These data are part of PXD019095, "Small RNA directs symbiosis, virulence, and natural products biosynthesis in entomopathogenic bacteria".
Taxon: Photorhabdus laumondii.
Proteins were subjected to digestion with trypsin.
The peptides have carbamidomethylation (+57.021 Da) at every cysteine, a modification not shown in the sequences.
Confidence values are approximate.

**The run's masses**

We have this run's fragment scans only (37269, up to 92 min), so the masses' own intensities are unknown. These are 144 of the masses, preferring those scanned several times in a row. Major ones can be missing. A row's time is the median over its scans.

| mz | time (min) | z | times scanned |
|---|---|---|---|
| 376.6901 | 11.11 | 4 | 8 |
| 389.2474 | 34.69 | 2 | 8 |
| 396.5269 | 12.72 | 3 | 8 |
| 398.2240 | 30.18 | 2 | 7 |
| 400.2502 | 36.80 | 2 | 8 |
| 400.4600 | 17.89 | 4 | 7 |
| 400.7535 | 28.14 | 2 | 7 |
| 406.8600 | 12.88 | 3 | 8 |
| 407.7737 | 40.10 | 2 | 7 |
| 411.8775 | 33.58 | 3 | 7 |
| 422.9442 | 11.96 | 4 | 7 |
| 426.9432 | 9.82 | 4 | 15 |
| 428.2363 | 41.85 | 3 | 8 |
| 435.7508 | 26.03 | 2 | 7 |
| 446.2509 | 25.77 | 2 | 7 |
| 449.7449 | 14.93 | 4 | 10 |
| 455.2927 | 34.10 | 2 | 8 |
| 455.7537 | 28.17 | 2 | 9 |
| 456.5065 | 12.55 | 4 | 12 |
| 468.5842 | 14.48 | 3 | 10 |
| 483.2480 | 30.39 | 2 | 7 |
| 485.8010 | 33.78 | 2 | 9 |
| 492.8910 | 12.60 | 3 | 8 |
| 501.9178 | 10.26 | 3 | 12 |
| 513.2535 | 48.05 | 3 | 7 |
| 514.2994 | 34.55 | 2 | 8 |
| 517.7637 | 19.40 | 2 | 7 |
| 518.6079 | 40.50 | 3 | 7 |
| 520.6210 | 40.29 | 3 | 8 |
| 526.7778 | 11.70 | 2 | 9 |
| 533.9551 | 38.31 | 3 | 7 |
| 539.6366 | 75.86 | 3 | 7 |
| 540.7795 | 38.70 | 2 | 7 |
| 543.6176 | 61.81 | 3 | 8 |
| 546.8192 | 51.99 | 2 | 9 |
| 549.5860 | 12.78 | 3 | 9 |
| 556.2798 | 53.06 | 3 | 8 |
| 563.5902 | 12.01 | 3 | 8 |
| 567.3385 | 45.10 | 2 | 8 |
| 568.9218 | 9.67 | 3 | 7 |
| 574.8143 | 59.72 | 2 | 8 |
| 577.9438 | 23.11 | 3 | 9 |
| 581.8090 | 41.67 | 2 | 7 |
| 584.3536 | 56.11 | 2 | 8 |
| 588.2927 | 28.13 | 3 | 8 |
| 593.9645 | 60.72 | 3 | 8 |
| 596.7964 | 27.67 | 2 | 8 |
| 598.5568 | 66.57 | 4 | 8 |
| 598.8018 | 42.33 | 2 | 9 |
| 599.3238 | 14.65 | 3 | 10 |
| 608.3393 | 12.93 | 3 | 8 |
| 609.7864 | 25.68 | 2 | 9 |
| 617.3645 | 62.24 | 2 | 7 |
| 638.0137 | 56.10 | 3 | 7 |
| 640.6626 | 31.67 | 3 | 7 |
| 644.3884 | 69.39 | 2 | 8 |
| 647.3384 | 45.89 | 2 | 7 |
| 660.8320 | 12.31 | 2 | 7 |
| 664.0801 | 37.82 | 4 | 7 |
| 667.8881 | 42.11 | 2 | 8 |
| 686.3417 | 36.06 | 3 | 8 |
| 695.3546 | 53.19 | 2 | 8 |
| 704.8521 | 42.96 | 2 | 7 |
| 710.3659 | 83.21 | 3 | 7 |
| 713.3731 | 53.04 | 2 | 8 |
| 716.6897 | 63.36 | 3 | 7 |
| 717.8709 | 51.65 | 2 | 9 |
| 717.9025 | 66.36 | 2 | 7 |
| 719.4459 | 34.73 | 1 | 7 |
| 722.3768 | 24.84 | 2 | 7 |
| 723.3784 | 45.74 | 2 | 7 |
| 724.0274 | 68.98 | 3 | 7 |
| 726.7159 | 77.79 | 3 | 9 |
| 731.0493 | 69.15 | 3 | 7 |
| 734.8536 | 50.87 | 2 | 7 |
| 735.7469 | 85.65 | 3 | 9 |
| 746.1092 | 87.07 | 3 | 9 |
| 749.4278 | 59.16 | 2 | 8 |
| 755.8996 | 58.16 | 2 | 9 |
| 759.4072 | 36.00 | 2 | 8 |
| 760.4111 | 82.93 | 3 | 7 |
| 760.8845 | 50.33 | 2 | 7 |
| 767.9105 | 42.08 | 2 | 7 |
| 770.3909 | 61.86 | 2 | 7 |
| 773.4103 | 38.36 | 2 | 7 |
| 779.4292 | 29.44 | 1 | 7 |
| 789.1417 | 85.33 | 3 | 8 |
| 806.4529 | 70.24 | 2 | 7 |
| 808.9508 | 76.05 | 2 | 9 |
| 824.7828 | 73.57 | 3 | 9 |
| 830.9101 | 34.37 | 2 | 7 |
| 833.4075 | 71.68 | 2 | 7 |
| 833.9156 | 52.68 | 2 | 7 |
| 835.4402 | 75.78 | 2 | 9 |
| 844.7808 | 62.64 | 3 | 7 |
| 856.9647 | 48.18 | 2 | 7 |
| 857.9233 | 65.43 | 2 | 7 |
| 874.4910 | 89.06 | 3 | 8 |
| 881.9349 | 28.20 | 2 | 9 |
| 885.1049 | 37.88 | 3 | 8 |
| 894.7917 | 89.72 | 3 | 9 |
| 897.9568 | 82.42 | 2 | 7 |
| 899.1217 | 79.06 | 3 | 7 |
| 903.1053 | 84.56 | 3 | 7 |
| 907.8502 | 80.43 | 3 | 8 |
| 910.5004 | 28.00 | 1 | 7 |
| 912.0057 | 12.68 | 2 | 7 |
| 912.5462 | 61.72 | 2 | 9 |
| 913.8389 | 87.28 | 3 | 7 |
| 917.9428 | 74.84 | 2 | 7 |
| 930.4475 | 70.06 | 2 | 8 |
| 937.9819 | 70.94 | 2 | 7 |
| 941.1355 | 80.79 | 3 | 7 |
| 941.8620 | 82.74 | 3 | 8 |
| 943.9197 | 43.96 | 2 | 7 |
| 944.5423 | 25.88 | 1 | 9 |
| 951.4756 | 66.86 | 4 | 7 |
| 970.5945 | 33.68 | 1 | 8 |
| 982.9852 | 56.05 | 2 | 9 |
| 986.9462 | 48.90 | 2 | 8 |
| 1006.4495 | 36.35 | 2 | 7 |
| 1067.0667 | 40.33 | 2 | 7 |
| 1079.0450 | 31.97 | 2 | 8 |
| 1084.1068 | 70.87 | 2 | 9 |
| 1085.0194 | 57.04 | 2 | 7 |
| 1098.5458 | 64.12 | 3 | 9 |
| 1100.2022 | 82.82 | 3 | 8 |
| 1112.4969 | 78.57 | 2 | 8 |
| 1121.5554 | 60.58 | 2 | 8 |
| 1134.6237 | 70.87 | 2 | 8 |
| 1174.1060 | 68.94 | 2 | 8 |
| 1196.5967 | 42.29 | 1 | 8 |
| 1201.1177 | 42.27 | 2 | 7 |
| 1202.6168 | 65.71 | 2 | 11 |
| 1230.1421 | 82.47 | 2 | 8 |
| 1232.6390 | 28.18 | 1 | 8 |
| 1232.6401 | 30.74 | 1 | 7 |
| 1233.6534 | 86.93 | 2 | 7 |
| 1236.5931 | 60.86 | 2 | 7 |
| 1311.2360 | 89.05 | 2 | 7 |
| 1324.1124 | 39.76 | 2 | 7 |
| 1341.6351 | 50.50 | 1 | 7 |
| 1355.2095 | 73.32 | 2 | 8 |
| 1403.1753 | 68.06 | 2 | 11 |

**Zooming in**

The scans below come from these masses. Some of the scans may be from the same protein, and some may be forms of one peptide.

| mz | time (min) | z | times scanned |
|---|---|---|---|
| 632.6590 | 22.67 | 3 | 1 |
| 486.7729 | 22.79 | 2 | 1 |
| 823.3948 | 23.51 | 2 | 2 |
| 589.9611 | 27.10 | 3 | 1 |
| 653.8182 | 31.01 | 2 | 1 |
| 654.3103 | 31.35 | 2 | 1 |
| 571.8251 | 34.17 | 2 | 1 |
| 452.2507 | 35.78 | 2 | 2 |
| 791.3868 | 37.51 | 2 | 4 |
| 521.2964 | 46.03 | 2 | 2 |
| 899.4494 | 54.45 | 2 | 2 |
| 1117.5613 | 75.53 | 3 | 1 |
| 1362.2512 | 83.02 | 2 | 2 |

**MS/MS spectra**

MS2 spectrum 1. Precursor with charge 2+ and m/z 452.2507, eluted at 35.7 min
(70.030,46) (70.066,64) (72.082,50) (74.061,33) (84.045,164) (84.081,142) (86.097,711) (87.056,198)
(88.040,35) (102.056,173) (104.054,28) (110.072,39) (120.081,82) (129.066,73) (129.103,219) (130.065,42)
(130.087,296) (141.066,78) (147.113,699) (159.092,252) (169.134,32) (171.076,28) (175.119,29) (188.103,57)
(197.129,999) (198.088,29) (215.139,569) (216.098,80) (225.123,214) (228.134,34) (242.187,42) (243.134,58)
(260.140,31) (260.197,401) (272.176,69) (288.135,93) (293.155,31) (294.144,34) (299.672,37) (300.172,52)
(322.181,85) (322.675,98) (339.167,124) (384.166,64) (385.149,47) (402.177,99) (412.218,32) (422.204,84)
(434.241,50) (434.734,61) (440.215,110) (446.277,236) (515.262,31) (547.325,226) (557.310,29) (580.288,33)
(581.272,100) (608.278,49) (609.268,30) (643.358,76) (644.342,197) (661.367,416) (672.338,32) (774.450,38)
Likeliest peptide: ELNTWLK 99%
Source protein: Photorhabdus luminescens subsp. laumondii TTO1 complete genome segment 2/17 (plu0371, Q7N9G5)
Peak identities: imm T = 74.06, imm E-H2O = 84.05, imm K-NH3 = 84.08, imm L/I = 86.10, imm N = 87.06, a1 = 102.06, y1-H2O = 129.10, y1-NH3 = 130.09, y1 = 147.11, imm W = 159.09, internal NT-CO = 188.10, internal NT-H2O = 198.09, a2 = 215.14, internal NT = 216.10, b2-H2O = 225.12, internal LN = 228.13, y2-H2O = 242.19, b2 = 243.13, internal TW-CO = 260.14, y2 = 260.20, internal WL-CO = 272.18, internal TW = 288.14, internal WL = 300.17, y5-H2O²⁺ = 322.18, y5-NH3²⁺ = 322.68, b3-H2O = 339.17, internal NTW-H2O = 384.17, internal NTW = 402.18, b4-H2O = 440.22, y3 = 446.28, internal LNTW = 515.26, y4 = 547.33, y5-H2O = 643.36, y5-NH3 = 644.34, y5 = 661.37, y6 = 774.45

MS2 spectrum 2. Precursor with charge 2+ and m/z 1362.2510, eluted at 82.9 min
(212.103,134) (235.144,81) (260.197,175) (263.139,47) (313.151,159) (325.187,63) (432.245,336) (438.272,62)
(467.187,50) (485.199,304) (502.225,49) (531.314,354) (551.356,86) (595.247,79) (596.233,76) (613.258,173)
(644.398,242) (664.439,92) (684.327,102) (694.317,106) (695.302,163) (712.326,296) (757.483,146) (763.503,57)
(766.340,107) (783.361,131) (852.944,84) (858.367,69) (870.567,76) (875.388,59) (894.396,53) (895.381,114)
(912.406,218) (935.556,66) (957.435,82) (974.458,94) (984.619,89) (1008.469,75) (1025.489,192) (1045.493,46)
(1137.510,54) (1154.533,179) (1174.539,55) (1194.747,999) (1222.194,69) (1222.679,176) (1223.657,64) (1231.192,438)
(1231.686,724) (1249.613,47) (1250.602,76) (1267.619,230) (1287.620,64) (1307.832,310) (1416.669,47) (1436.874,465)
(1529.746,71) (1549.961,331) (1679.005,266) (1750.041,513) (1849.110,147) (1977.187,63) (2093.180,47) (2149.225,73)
Likeliest peptide: YVPNTGDQVAEIELPLNLLIVGDLK 99%
Source protein: Photorhabdus luminescens subsp. laumondii TTO1 complete genome segment 2/17 (plu0372, Q7N9G4)
Peak identities: internal PN = 212.10, a2 = 235.14, y2 = 260.20, b2 = 263.14, internal PNT = 313.15, internal PLN = 325.19, y4 = 432.25, internal LPLN = 438.27, internal PNTGD = 485.20, y5 = 531.31, internal PLNLL = 551.36, internal PNTGDQ = 613.26, y6 = 644.40, internal PLNLLI = 664.44, y7 = 757.48, b8-NH3 = 858.37, y8 = 870.57, b8 = 875.39, b9-NH3 = 957.44, b9 = 974.46, y9 = 984.62, b10 = 1045.49, b11 = 1174.54, y11 = 1194.75, y23-NH3²⁺ = 1222.68, y23²⁺ = 1231.19, y23²⁺ iso1 = 1231.69, b12 = 1287.62, y12 = 1307.83, b13 = 1416.67, y13 = 1436.87, b14 = 1529.75, y14 = 1549.96, y15 = 1679.01, y16 = 1750.04, y17 = 1849.11, y20 = 2149.23

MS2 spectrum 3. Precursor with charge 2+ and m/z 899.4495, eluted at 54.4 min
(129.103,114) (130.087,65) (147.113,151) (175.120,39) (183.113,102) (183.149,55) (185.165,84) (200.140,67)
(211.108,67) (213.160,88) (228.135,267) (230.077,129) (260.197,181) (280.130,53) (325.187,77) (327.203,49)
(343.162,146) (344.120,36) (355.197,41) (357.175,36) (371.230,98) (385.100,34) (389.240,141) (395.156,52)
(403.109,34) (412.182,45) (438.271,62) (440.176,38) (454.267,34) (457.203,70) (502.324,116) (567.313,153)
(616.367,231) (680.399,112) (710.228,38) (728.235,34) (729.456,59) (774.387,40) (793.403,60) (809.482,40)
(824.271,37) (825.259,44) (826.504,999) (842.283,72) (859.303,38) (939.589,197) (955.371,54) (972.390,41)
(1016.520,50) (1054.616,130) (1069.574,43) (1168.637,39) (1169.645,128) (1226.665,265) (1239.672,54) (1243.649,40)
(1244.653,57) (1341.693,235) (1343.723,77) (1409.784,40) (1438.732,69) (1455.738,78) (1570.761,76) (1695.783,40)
Likeliest peptide: LNDNN(deam)GDDLPINLEIK 99%
Source protein: Photorhabdus luminescens subsp. laumondii TTO1 complete genome segment 2/17 (plu0372, Q7N9G4)
Peak identities: y1-H2O = 129.10, y1-NH3 = 130.09, y1 = 147.11, a2 = 200.14, b2-NH3 = 211.11, b2 = 228.14, internal ND = 230.08, y2 = 260.20, internal PIN = 325.19, b3 = 343.16, internal NDN = 344.12, internal NLE = 357.18, y3-H2O = 371.23, y3 = 389.24, internal N(deam)GDD = 403.11, internal LPIN = 438.27, b4-NH3 = 440.18, b4 = 457.20, y4 = 502.32, internal PINLE = 567.31, y5 = 616.37, internal PINLEI = 680.40, y6 = 729.46, y7-NH3 = 809.48, y7 = 826.50, b8-NH3 = 842.28, b8 = 859.30, y8 = 939.59, b9-NH3 = 955.37, b9 = 972.39, y9 = 1054.62, y10 = 1169.65, y11 = 1226.67, y12 = 1341.69, y13 = 1455.74, y14 = 1570.76

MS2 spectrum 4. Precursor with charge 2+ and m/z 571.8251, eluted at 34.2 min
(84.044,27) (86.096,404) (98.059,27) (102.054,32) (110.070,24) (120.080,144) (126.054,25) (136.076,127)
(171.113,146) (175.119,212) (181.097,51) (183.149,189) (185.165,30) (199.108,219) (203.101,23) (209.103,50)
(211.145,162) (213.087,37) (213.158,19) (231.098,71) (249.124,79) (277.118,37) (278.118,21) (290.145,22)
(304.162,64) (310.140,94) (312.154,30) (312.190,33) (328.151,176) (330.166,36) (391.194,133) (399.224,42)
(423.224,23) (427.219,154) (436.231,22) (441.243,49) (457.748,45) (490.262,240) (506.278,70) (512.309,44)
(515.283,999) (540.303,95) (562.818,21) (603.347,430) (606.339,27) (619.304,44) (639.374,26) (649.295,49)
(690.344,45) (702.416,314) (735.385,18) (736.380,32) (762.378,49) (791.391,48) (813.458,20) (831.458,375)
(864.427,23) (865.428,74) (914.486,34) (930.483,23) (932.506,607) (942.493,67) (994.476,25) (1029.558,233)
Likeliest peptide: IPTEVLVTDR 99%
Source protein: Photorhabdus luminescens subsp. laumondii TTO1 complete genome segment 2/17 (plu0371, Q7N9G5)
Peak identities: imm E-H2O = 84.04, imm L/I = 86.10, imm E = 102.05, internal PT-CO = 171.11, y1 = 175.12, internal PT-H2O = 181.10, a2 = 183.15, internal VL-CO = 185.17, internal PT = 199.11, internal TE-CO = 203.10, b2 = 211.15, internal TE-H2O = 213.09, internal VL = 213.16, internal TE = 231.10, y2 = 290.15, internal PTE-H2O = 310.14, internal TEV-H2O = 312.15, b3 = 312.19, internal PTE = 328.15, internal TEV = 330.17, y3 = 391.19, b4-H2O = 423.22, internal PTEV = 427.22, y8-H2O²⁺ = 457.75, y4 = 490.26, y9-H2O²⁺ = 506.28, a5 = 512.31, y9²⁺ = 515.28, b5 = 540.30, p-H2O²⁺ = 562.82, y5 = 603.35, internal PTEVLV = 639.37, y6 = 702.42, y7 = 831.46, y8 = 932.51, y9 = 1029.56
Probably mixed in: AHPDVELYTASIDER, 3+, precursor 572.61. Ions: b2 = 209.10, y2 = 304.16, y5 = 619.30, b6 = 649.30, y6 = 690.34, b7 = 762.38, y7 = 791.39

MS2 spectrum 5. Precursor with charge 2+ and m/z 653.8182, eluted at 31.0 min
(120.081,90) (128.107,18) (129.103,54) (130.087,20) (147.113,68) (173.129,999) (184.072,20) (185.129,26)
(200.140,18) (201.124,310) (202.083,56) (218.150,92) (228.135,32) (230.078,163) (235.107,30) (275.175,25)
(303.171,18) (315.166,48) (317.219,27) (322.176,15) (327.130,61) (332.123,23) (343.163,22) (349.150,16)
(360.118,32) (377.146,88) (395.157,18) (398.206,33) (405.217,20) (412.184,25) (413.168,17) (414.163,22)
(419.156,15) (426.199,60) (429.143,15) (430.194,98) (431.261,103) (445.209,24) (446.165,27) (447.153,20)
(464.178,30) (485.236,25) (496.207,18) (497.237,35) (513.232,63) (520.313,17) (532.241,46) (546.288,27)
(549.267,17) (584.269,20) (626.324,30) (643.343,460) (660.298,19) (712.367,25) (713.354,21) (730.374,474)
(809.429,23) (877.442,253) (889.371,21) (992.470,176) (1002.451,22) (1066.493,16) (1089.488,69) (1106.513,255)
Likeliest peptide: SLNDFSPDNVAK 99%
Source protein: Photorhabdus luminescens subsp. laumondii TTO1 complete genome segment 2/17 (plu0372, Q7N9G4)
Peak identities: imm F = 120.08, y1-H2O = 129.10, y1-NH3 = 130.09, y1 = 147.11, a2 = 173.13, y2-H2O = 200.14, b2 = 201.12, internal ND-CO = 202.08, y2 = 218.15, internal LN = 228.14, internal ND = 230.08, internal FS = 235.11, b3 = 315.17, y3 = 317.22, y6²⁺ = 322.18, internal PDN = 327.13, internal LND = 343.16, internal NDF = 377.15, b4-H2O = 412.18, b4-NH3 = 413.17, internal SPDN = 414.16, internal PDNV = 426.20, b4 = 430.19, y4 = 431.26, internal NDFS = 464.18, internal PDNVA = 497.24, y5 = 546.29, y6 = 643.34, y7-H2O = 712.37, y7-NH3 = 713.35, y7 = 730.37, y8 = 877.44, y9 = 992.47, b10 = 1089.49, y10 = 1106.51

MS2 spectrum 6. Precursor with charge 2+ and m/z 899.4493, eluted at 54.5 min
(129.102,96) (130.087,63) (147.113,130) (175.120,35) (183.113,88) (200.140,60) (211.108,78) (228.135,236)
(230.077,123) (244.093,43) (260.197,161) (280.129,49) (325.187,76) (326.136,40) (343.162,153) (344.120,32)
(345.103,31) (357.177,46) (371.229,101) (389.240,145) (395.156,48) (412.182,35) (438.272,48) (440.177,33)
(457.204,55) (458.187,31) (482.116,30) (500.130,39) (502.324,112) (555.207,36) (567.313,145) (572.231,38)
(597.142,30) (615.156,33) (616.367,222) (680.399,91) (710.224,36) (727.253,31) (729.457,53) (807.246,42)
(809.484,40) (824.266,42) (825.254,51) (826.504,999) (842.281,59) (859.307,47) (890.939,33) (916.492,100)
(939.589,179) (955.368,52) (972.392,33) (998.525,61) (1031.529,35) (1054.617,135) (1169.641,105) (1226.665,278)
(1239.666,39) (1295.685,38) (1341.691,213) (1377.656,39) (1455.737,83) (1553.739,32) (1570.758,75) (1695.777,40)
The same precursor as scan 3 and at about the same time. The peaks in common include scan 3's y7, y8, y9, y10, y11, y12, y13 and y14.
Likeliest peptide: LNDNN(deam)GDDLPINLEIK 98%
Source protein: Photorhabdus luminescens subsp. laumondii TTO1 complete genome segment 2/17 (plu0372, Q7N9G4)
Peak identities: y1-H2O = 129.10, y1-NH3 = 130.09, y1 = 147.11, a2 = 200.14, b2-NH3 = 211.11, b2 = 228.14, internal ND = 230.08, y2 = 260.20, internal PIN = 325.19, b3-NH3 = 326.14, b3 = 343.16, internal NDN = 344.12, internal DNN(deam) = 345.10, internal NLE = 357.18, y3-H2O = 371.23, y3 = 389.24, internal LPIN = 438.27, b4-NH3 = 440.18, b4 = 457.20, y4 = 502.32, b5-NH3 = 555.21, internal PINLE = 567.31, b5 = 572.23, y5 = 616.37, internal PINLEI = 680.40, b7-NH3 = 727.25, y6 = 729.46, y7-NH3 = 809.48, y7 = 826.50, b8-NH3 = 842.28, b8 = 859.31, p-NH3²⁺ = 890.94, y8 = 939.59, b9-NH3 = 955.37, b9 = 972.39, y9 = 1054.62, y10 = 1169.64, y11 = 1226.67, y12 = 1341.69, y13 = 1455.74, y14-NH3 = 1553.74, y14 = 1570.76

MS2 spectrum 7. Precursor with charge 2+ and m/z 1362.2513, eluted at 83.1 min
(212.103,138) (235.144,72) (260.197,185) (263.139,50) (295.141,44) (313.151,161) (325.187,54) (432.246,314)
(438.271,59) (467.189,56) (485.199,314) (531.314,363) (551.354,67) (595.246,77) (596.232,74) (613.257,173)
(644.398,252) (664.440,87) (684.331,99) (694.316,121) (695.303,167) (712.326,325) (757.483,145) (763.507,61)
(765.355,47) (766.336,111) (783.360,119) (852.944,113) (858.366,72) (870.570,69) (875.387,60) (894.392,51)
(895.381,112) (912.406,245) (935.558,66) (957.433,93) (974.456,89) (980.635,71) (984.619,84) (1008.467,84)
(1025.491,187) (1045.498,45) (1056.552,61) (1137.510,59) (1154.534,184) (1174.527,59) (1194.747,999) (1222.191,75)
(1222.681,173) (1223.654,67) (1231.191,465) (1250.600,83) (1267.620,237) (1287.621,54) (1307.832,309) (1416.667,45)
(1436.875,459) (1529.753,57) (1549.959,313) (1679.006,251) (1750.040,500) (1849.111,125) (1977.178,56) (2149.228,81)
The same precursor as scan 2 and at about the same time. Recurring here: scan 2's y12, y13, y14, y15, y16, y17, y20 and y23²⁺.
Likeliest peptide: YVPNTGDQVAEIELPLNLLIVGDLK 99%
Source protein: Photorhabdus luminescens subsp. laumondii TTO1 complete genome segment 2/17 (plu0372, Q7N9G4)
Peak identities: internal PN = 212.10, a2 = 235.14, y2 = 260.20, b2 = 263.14, internal PNT-H2O = 295.14, internal PNT = 313.15, internal PLN = 325.19, y4 = 432.25, internal LPLN = 438.27, internal PNTGD = 485.20, y5 = 531.31, internal PLNLL = 551.35, internal PNTGDQ = 613.26, y6 = 644.40, internal PLNLLI = 664.44, y7 = 757.48, b8-NH3 = 858.37, y8 = 870.57, b8 = 875.39, b9-NH3 = 957.43, b9 = 974.46, y9 = 984.62, b10 = 1045.50, y11 = 1194.75, y23-H2O²⁺ = 1222.19, y23-NH3²⁺ = 1222.68, y23²⁺ = 1231.19, b12 = 1287.62, y12 = 1307.83, b13 = 1416.67, y13 = 1436.88, b14 = 1529.75, y14 = 1549.96, y15 = 1679.01, y16 = 1750.04, y17 = 1849.11, y18 = 1977.18, y20 = 2149.23

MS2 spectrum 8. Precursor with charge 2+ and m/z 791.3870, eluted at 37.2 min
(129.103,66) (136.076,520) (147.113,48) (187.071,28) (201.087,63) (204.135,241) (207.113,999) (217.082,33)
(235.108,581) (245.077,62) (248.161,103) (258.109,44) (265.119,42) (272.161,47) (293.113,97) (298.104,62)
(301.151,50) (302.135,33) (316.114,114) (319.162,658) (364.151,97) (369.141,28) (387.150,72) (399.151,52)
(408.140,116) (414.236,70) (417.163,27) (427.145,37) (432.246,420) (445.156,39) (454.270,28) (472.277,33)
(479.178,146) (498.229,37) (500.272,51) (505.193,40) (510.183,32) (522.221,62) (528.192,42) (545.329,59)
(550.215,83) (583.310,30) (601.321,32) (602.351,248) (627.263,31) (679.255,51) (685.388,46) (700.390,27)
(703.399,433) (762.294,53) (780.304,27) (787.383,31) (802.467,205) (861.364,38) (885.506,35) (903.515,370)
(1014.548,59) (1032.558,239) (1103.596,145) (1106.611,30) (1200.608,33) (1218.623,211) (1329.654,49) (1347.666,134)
Likeliest peptide: no peptide assigned

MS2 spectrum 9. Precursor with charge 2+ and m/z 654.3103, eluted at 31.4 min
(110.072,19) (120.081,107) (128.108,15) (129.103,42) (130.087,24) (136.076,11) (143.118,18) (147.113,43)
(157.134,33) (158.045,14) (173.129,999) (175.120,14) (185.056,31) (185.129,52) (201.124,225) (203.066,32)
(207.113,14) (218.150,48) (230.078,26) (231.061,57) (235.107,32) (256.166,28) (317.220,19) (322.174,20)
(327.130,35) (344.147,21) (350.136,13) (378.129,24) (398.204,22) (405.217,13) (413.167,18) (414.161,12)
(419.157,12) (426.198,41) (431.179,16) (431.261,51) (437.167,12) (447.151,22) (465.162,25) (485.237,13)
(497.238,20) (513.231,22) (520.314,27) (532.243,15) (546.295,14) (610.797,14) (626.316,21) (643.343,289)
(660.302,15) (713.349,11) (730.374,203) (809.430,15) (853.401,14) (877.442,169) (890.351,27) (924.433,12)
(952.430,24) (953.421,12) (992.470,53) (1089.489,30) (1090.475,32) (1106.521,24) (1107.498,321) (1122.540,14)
Compared with scan 5, the neutral mass is about 0.98 Da heavier. Recurring here: scan 5's y3, y4, y5, y6, y6²⁺, y7, y8 and y9. Shifted by that mass: that scan's b4 to 431.18, b10 to 1090.48, y10 to 1107.50.
Likeliest peptide: SLN(deam)DFSPDNVAK 99%
Source protein: Photorhabdus luminescens subsp. laumondii TTO1 complete genome segment 2/17 (plu0372, Q7N9G4)
Peak identities: imm F = 120.08, y1-H2O = 129.10, y1-NH3 = 130.09, y1 = 147.11, a2 = 173.13, b2 = 201.12, internal N(deam)D-CO = 203.07, internal FS-CO = 207.11, y2 = 218.15, internal DN = 230.08, internal N(deam)D = 231.06, internal FS = 235.11, y3 = 317.22, y6²⁺ = 322.17, internal PDN = 327.13, internal LN(deam)D = 344.15, internal DFS = 350.14, internal N(deam)DF = 378.13, b4-H2O = 413.17, internal SPDN = 414.16, internal PDNV = 426.20, b4 = 431.18, y4 = 431.26, internal N(deam)DFS = 465.16, internal PDNVA = 497.24, y5 = 546.30, y11²⁺ = 610.80, y6-NH3 = 626.32, y6 = 643.34, y7-NH3 = 713.35, y7 = 730.37, y8 = 877.44, y9 = 992.47, y10-H2O = 1089.49, b10 = 1090.48, y10 = 1107.50

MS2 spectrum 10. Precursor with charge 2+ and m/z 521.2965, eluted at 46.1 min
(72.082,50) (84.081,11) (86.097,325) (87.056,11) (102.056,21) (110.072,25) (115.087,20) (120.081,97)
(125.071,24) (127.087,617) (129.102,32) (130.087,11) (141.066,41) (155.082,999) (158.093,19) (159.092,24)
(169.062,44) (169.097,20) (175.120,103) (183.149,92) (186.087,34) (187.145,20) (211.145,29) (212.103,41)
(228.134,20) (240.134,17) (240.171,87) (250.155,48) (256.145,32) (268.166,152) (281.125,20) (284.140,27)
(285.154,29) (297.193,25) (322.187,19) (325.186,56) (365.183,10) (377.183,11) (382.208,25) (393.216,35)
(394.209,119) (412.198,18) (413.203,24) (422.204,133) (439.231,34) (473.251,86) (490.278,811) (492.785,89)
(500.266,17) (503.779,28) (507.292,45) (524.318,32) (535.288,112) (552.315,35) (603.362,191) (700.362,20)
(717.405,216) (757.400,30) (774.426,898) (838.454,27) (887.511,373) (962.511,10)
Likeliest peptide: GPLGNIPAFR 99%
Source protein: Photorhabdus luminescens subsp. laumondii TTO1 complete genome segment 2/17 (plu0372, Q7N9G4)
Peak identities: imm L/I = 86.10, imm N = 87.06, imm F = 120.08, a2 = 127.09, b2 = 155.08, y1-NH3 = 158.09, internal PA = 169.10, y1 = 175.12, internal PL-CO = 183.15, internal PL = 211.15, internal NI = 228.13, a3 = 240.17, b3-H2O = 250.16, b3 = 268.17, internal LGN = 285.15, a4 = 297.19, y2 = 322.19, b4 = 325.19, internal PLGN = 382.21, b5-NH3 = 422.20, b5 = 439.23, y4-NH3 = 473.25, y4 = 490.28, y9²⁺ = 492.79, a6 = 524.32, b6-NH3 = 535.29, b6 = 552.32, y5 = 603.36, y6 = 717.41, y7-NH3 = 757.40, y7 = 774.43, y8 = 887.51

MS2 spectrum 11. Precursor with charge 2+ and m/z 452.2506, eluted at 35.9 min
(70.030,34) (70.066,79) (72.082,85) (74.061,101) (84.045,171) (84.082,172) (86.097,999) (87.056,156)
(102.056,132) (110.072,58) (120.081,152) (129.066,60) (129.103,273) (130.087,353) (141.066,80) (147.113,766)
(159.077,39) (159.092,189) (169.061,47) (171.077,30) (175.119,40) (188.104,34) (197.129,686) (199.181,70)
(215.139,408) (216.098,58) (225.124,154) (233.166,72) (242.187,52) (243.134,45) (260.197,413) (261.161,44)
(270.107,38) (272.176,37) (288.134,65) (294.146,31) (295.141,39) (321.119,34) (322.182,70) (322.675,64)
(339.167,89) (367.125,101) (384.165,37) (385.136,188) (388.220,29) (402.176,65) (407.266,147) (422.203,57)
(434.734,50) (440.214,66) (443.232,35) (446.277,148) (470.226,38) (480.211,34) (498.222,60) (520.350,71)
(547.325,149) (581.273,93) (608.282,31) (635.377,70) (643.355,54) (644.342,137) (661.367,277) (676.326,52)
Same precursor as scan 1 and at about the same time. The peaks in common include that scan's b2, y1, y2, y3, y4 and y5.
Likeliest peptide: ELNTWLK 99%
Source protein: Photorhabdus luminescens subsp. laumondii TTO1 complete genome segment 2/17 (plu0371, Q7N9G5)
Peak identities: imm T = 74.06, imm E-H2O = 84.05, imm K-NH3 = 84.08, imm L/I = 86.10, imm N = 87.06, a1 = 102.06, y1-H2O = 129.10, y1-NH3 = 130.09, y1 = 147.11, imm W = 159.09, internal NT-CO = 188.10, a2 = 215.14, internal NT = 216.10, b2-H2O = 225.12, y2-H2O = 242.19, b2 = 243.13, y2 = 260.20, internal TW = 288.13, y5-H2O²⁺ = 322.18, y5-NH3²⁺ = 322.68, b3-H2O = 339.17, internal NTW-H2O = 384.17, internal NTW = 402.18, b4-H2O = 440.21, y3 = 446.28, y4 = 547.33, y5-H2O = 643.36, y5-NH3 = 644.34, y5 = 661.37

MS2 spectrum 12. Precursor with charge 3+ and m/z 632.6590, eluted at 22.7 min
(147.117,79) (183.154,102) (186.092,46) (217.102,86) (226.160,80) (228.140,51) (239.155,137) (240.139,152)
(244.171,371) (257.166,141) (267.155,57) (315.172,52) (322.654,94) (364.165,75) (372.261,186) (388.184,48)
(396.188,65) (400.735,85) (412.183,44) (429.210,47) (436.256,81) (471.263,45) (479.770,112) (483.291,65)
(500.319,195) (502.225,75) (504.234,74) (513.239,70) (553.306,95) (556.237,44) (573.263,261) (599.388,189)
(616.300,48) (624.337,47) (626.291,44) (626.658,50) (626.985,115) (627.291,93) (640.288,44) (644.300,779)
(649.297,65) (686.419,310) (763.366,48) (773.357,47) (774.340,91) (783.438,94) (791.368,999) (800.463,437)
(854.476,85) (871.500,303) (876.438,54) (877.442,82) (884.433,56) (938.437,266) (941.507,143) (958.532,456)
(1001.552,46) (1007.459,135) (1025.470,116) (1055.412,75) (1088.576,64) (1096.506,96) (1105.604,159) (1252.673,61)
Likeliest peptide: KGSDNAAFFSANSVQKPK 99%
Source protein: Photorhabdus luminescens subsp. laumondii TTO1 complete genome segment 2/17 (plu0371, Q7N9G5)
Peak identities: internal QK = 257.17, internal SVQ = 315.17, b7²⁺ = 322.65, y3 = 372.26, b4 = 388.18, b8²⁺ = 396.19, y7²⁺ = 400.74, internal NSVQ = 429.21, y8²⁺ = 436.26, y9²⁺ = 479.77, y4-NH3 = 483.29, y4 = 500.32, b5 = 502.23, b10-H2O²⁺ = 504.23, b10²⁺ = 513.24, y10²⁺ = 553.31, b6-NH3 = 556.24, b6 = 573.26, y5 = 599.39, a7 = 616.30, b7-H2O = 626.29, p-H2O³⁺ = 626.66, p-NH3³⁺ = 626.99, b13-H2O²⁺ = 640.29, b7 = 644.30, b13²⁺ = 649.30, y6 = 686.42, a8 = 763.37, b8-H2O = 773.36, b8-NH3 = 774.34, y7-NH3 = 783.44, b8 = 791.37, y7 = 800.46, y8-NH3 = 854.48, y8 = 871.50, y17²⁺ = 884.43, b9 = 938.44, y9-NH3 = 941.51, y9 = 958.53, b10-H2O = 1007.46, b10 = 1025.47, y10-NH3 = 1088.58, b11 = 1096.51, y10 = 1105.60, y11 = 1252.67

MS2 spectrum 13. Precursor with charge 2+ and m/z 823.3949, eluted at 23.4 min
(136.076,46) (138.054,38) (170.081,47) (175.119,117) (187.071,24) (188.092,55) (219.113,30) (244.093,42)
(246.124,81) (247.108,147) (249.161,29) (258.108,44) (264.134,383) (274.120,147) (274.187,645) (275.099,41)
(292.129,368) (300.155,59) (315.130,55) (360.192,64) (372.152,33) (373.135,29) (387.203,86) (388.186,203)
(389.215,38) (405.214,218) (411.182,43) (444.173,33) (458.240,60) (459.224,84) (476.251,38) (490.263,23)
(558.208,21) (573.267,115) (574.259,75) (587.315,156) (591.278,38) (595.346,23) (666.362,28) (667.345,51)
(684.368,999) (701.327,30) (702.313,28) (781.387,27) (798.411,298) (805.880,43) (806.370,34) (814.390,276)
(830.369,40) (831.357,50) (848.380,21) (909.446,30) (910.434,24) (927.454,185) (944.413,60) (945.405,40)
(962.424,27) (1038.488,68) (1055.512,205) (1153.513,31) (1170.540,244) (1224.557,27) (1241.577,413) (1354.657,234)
Likeliest peptide: QYIADQENPPTDVR 99%
Source protein: Photorhabdus luminescens subsp. laumondii TTO1 complete genome segment 2/17 (plu0371, Q7N9G5)
Peak identities: imm Y = 136.08, y1 = 175.12, internal AD = 187.07, internal DQ = 244.09, internal QE = 258.11, a2 = 264.13, b2-H2O = 274.12, y2 = 274.19, b2 = 292.13, internal IAD = 300.16, internal ADQ = 315.13, internal QEN = 372.15, internal DQE = 373.14, b3-H2O = 387.20, b3-NH3 = 388.19, y3 = 389.22, b3 = 405.21, internal PPTD = 411.18, internal ADQE = 444.17, b4-H2O = 458.24, b4-NH3 = 459.22, b4 = 476.25, y4 = 490.26, b5-H2O = 573.27, y5 = 587.32, b5 = 591.28, y6-H2O = 666.36, y6-NH3 = 667.35, y6 = 684.37, b6-H2O = 701.33, b6-NH3 = 702.31, y7-NH3 = 781.39, y7 = 798.41, p-H2O²⁺ = 814.39, b7-H2O = 830.37, b7-NH3 = 831.36, b7 = 848.38, y8-H2O = 909.45, y8-NH3 = 910.43, y8 = 927.45, b8-H2O = 944.41, b8-NH3 = 945.41, b8 = 962.42, y9-NH3 = 1038.49, y9 = 1055.51, y10-NH3 = 1153.51, y10 = 1170.54, y11-NH3 = 1224.56, y11 = 1241.58, y12 = 1354.66

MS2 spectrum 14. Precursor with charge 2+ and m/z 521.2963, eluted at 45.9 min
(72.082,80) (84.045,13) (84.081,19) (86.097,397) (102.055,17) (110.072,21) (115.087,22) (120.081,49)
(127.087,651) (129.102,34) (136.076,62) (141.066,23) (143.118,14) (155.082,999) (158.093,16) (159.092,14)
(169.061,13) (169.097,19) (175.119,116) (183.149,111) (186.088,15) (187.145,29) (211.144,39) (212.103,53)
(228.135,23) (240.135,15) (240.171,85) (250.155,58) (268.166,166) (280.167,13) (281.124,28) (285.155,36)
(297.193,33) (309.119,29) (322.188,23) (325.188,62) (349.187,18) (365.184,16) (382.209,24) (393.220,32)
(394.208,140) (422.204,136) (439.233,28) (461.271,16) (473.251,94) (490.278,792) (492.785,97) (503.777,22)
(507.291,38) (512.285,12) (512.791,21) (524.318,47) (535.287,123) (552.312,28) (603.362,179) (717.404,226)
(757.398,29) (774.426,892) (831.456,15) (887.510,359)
The same precursor as scan 10 and at about the same time. Recurring here: scan 10's y1, y2, y4, y5, y6, y7, y8 and y9²⁺.
Likeliest peptide: GPLGNIPAFR 99%
Source protein: Photorhabdus luminescens subsp. laumondii TTO1 complete genome segment 2/17 (plu0372, Q7N9G4)
Peak identities: imm L/I = 86.10, imm F = 120.08, a2 = 127.09, b2 = 155.08, y1-NH3 = 158.09, internal PA = 169.10, y1 = 175.12, internal PL-CO = 183.15, internal PL = 211.14, internal NI = 228.14, a3 = 240.17, b3-H2O = 250.16, b3 = 268.17, internal LGN = 285.16, a4 = 297.19, y2 = 322.19, b4 = 325.19, internal PLGN = 382.21, y3 = 393.22, b5-NH3 = 422.20, b5 = 439.23, y4-NH3 = 473.25, y4 = 490.28, y9²⁺ = 492.79, p-H2O²⁺ = 512.29, a6 = 524.32, b6-NH3 = 535.29, b6 = 552.31, y5 = 603.36, y6 = 717.40, y7-NH3 = 757.40, y7 = 774.43, y8 = 887.51

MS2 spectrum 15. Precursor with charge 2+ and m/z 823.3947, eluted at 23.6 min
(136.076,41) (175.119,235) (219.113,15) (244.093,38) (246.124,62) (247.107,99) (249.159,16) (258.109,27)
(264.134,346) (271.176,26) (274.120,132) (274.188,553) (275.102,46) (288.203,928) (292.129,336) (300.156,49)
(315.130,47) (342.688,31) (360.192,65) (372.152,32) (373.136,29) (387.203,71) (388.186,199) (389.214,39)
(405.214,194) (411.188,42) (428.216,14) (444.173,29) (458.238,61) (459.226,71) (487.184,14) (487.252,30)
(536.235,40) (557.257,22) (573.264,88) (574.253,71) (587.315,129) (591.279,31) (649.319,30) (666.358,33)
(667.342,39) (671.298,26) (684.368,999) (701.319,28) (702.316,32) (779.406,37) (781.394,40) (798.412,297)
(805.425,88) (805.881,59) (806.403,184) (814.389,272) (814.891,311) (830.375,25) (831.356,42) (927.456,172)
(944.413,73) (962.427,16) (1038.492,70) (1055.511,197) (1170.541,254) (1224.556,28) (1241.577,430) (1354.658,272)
Same precursor as scan 13 and at about the same time. Shared peaks include that scan's y5, y6, y7, y8, y9, y10, y11 and y12.
Likeliest peptide: QYIADQENPPTDVR 99%
Source protein: Photorhabdus luminescens subsp. laumondii TTO1 complete genome segment 2/17 (plu0371, Q7N9G5)
Peak identities: imm Y = 136.08, y1 = 175.12, internal DQ = 244.09, internal QE = 258.11, a2 = 264.13, b2-H2O = 274.12, y2 = 274.19, b2-NH3 = 275.10, b2 = 292.13, internal IAD = 300.16, internal ADQ = 315.13, internal QEN = 372.15, internal DQE = 373.14, b3-H2O = 387.20, b3-NH3 = 388.19, y3 = 389.21, b3 = 405.21, internal PPTD = 411.19, internal IADQ = 428.22, internal ADQE = 444.17, b4-H2O = 458.24, b4-NH3 = 459.23, internal DQEN = 487.18, b5-H2O = 573.26, b5-NH3 = 574.25, y5 = 587.32, b5 = 591.28, y6-H2O = 666.36, y6-NH3 = 667.34, y6 = 684.37, b6-H2O = 701.32, b6-NH3 = 702.32, y7 = 798.41, p-H2O²⁺ = 814.39, p-H2O²⁺ iso1 = 814.89, b7-H2O = 830.38, b7-NH3 = 831.36, y8 = 927.46, b8-H2O = 944.41, b8 = 962.43, y9-NH3 = 1038.49, y9 = 1055.51, y10 = 1170.54, y11-NH3 = 1224.56, y11 = 1241.58, y12 = 1354.66

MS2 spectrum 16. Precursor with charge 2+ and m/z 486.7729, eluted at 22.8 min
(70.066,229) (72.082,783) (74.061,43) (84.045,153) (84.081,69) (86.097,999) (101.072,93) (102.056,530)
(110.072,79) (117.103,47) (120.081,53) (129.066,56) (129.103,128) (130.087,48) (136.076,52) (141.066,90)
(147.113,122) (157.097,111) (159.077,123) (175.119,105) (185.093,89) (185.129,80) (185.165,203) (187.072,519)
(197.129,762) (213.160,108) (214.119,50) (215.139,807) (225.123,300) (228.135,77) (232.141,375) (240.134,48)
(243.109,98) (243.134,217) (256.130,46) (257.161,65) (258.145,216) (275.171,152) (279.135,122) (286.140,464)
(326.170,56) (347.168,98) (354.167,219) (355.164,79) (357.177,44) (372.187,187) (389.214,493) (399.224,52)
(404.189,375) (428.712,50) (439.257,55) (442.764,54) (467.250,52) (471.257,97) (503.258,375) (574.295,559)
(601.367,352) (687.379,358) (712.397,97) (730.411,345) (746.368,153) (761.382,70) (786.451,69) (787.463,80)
Likeliest peptide: ELEIVNQK 99%
Source protein: Photorhabdus luminescens subsp. laumondii TTO1 complete genome segment 2/17 (plu0372, Q7N9G4)
Peak identities: imm V = 72.08, imm E-H2O = 84.05, imm K-NH3 = 84.08, imm L/I = 86.10, imm Q = 101.07, a1 = 102.06, y1-H2O = 129.10, y1-NH3 = 130.09, y1 = 147.11, internal IV-CO = 185.17, internal IV = 213.16, internal VN = 214.12, a2 = 215.14, b2-H2O = 225.12, internal NQ = 243.11, b2 = 243.13, y2-H2O = 257.16, y2-NH3 = 258.15, y2 = 275.17, b3-H2O = 354.17, y3 = 389.21, b4-H2O = 467.25, y4-NH3 = 471.26, y5 = 601.37, y6-H2O = 712.40, y6 = 730.41
Probably mixed in: GELVAQAER, 2+, precursor 486.76. Ions: y1 = 175.12, b2 = 187.07, b4 = 399.22, y4 = 503.26, y5 = 574.30, y7 = 786.45

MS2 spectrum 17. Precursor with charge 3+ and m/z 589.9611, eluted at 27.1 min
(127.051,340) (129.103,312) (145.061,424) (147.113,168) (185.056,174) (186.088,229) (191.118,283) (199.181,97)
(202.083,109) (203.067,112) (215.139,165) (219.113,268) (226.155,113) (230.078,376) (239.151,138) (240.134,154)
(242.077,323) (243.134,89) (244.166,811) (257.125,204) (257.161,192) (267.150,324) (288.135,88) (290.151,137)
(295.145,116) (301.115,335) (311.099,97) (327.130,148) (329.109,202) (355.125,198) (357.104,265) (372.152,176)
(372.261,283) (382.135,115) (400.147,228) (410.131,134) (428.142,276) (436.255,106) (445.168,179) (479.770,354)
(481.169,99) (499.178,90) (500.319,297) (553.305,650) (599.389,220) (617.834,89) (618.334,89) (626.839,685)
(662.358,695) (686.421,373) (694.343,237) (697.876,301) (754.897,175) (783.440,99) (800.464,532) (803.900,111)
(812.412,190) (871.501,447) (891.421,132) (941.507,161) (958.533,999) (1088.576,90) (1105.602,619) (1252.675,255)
Compared with scan 12, the neutral mass is about 128.09 Da lighter. Recurring here: scan 12's y7, y8, y8²⁺, y9, y9²⁺, y10, y10²⁺ and y11. Shifted by that mass: that scan's b6 to 445.17 (b5 here).
Likeliest peptide: GSDNAAFFSANSVQKPK 99%
Source protein: Photorhabdus luminescens subsp. laumondii TTO1 complete genome segment 2/17 (plu0371, Q7N9G5)
Peak identities: b2-H2O = 127.05, y1-H2O = 129.10, b2 = 145.06, y1 = 147.11, internal SD-H2O = 185.06, internal NA = 186.09, internal AF-CO = 191.12, internal NS = 202.08, internal SD = 203.07, internal AF = 219.11, y2-H2O = 226.16, internal DN = 230.08, b3-H2O = 242.08, y2 = 244.17, internal NAA = 257.13, internal QK = 257.16, internal FF-CO = 267.15, internal AAF = 290.15, internal FF = 295.15, internal DNA = 301.12, b4-NH3 = 357.10, internal DNAA = 372.15, y3 = 372.26, b5-NH3 = 428.14, y8²⁺ = 436.26, b5 = 445.17, y9²⁺ = 479.77, b6-NH3 = 499.18, y4 = 500.32, y10²⁺ = 553.31, y5 = 599.39, y11-H2O²⁺ = 617.83, y11-H2O²⁺ iso1 = 618.33, y11²⁺ = 626.84, y12²⁺ = 662.36, y6 = 686.42, y13²⁺ = 697.88, y14²⁺ = 754.90, y7-NH3 = 783.44, y7 = 800.46, y15-NH3²⁺ = 803.90, y15²⁺ = 812.41, y8 = 871.50, y9-NH3 = 941.51, y9 = 958.53, y10-NH3 = 1088.58, y10 = 1105.60, y11 = 1252.68

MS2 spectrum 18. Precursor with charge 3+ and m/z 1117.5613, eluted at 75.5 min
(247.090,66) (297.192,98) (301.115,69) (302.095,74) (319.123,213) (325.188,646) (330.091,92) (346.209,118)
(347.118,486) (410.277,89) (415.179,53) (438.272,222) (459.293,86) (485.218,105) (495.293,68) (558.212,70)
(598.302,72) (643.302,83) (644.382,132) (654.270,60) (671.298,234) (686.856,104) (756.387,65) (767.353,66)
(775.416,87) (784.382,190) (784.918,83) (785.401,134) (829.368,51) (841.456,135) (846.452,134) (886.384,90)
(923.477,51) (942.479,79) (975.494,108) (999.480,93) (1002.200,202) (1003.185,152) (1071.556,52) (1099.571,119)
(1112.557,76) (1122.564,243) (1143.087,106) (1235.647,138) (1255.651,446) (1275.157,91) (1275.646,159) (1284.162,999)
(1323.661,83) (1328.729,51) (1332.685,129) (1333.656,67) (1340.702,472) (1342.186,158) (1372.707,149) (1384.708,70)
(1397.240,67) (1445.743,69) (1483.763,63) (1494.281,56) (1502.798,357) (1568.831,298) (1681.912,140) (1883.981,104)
Likeliest peptide: WCPNIIGPQSGGTVSDLPVHLFEAMGQIQAK 99%
Source protein: Photorhabdus luminescens subsp. laumondii TTO1 complete genome segment 2/17 (plu0371, Q7N9G5)
Peak identities: a2 = 319.12, internal PNI = 325.19, y3 = 346.21, b2 = 347.12, internal PNII = 438.27, y4 = 459.29, internal CPNI = 485.22, internal PNIIG = 495.29, b4 = 558.21, a5 = 643.30, b5-NH3 = 654.27, b5 = 671.30, y12²⁺ = 686.86, a6 = 756.39, b6-NH3 = 767.35, y7 = 775.42, b6 = 784.38, y14²⁺ = 784.92, y15²⁺ = 841.46, y8 = 846.45, y9 = 975.49, y29³⁺ = 1002.20, y21²⁺ = 1099.57, y10 = 1122.56, y22²⁺ = 1143.09, y11 = 1235.65, y24²⁺ = 1255.65, y25-H2O²⁺ = 1275.16, y25-NH3²⁺ = 1275.65, y25²⁺ = 1284.16, y26²⁺ = 1340.70, y12 = 1372.71, y27²⁺ = 1397.24, y28-NH3²⁺ = 1445.74, y29²⁺ = 1502.80, y14 = 1568.83, y15 = 1681.91, y17 = 1883.98

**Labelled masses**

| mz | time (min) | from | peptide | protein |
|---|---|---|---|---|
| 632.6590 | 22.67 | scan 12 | KGSDNAAFFSANSVQKPK | Photorhabdus luminescens subsp. laumondii TTO1 complete genome segment 2/17 (Q7N9G5) |
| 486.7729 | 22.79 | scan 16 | ELEIVNQK | Photorhabdus luminescens subsp. laumondii TTO1 complete genome segment 2/17 (Q7N9G4) |
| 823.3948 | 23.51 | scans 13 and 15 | QYIADQENPPTDVR | Photorhabdus luminescens subsp. laumondii TTO1 complete genome segment 2/17 (Q7N9G5) |
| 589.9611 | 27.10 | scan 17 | GSDNAAFFSANSVQKPK | Photorhabdus luminescens subsp. laumondii TTO1 complete genome segment 2/17 (Q7N9G5) |
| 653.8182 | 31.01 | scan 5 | SLNDFSPDNVAK | Photorhabdus luminescens subsp. laumondii TTO1 complete genome segment 2/17 (Q7N9G4) |
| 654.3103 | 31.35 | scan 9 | SLN(deam)DFSPDNVAK | Photorhabdus luminescens subsp. laumondii TTO1 complete genome segment 2/17 (Q7N9G4) |
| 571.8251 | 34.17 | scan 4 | IPTEVLVTDR | Photorhabdus luminescens subsp. laumondii TTO1 complete genome segment 2/17 (Q7N9G5) |
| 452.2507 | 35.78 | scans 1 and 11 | ELNTWLK | Photorhabdus luminescens subsp. laumondii TTO1 complete genome segment 2/17 (Q7N9G5) |
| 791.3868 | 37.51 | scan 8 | not assigned | - |
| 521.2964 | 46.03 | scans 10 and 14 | GPLGNIPAFR | Photorhabdus luminescens subsp. laumondii TTO1 complete genome segment 2/17 (Q7N9G4) |
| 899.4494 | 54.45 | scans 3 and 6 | LNDNN(deam)GDDLPINLEIK | Photorhabdus luminescens subsp. laumondii TTO1 complete genome segment 2/17 (Q7N9G4) |
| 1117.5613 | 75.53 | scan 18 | WCPNIIGPQSGGTVSDLPVHLFEAMGQIQAK | Photorhabdus luminescens subsp. laumondii TTO1 complete genome segment 2/17 (Q7N9G5) |
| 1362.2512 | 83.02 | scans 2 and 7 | YVPNTGDQVAEIELPLNLLIVGDLK | Photorhabdus luminescens subsp. laumondii TTO1 complete genome segment 2/17 (Q7N9G4) |

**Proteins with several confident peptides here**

- Scans 1, 4, 11, 12, 13, 15, 17 and 18: 6 peptides of Photorhabdus luminescens subsp. laumondii TTO1 complete genome segment 2/17 (plu0371, Q7N9G5). These scans cover residues 294-334, 351-368 and 422-442 of its 492 residues.
- Scans 2, 3, 5, 6, 7, 9, 10, 14 and 16: 5 peptides of Photorhabdus luminescens subsp. laumondii TTO1 complete genome segment 2/17 (plu0372, Q7N9G4). These scans cover residues 19-43, 83-110, 130-139 and 158-165 of its 165 residues.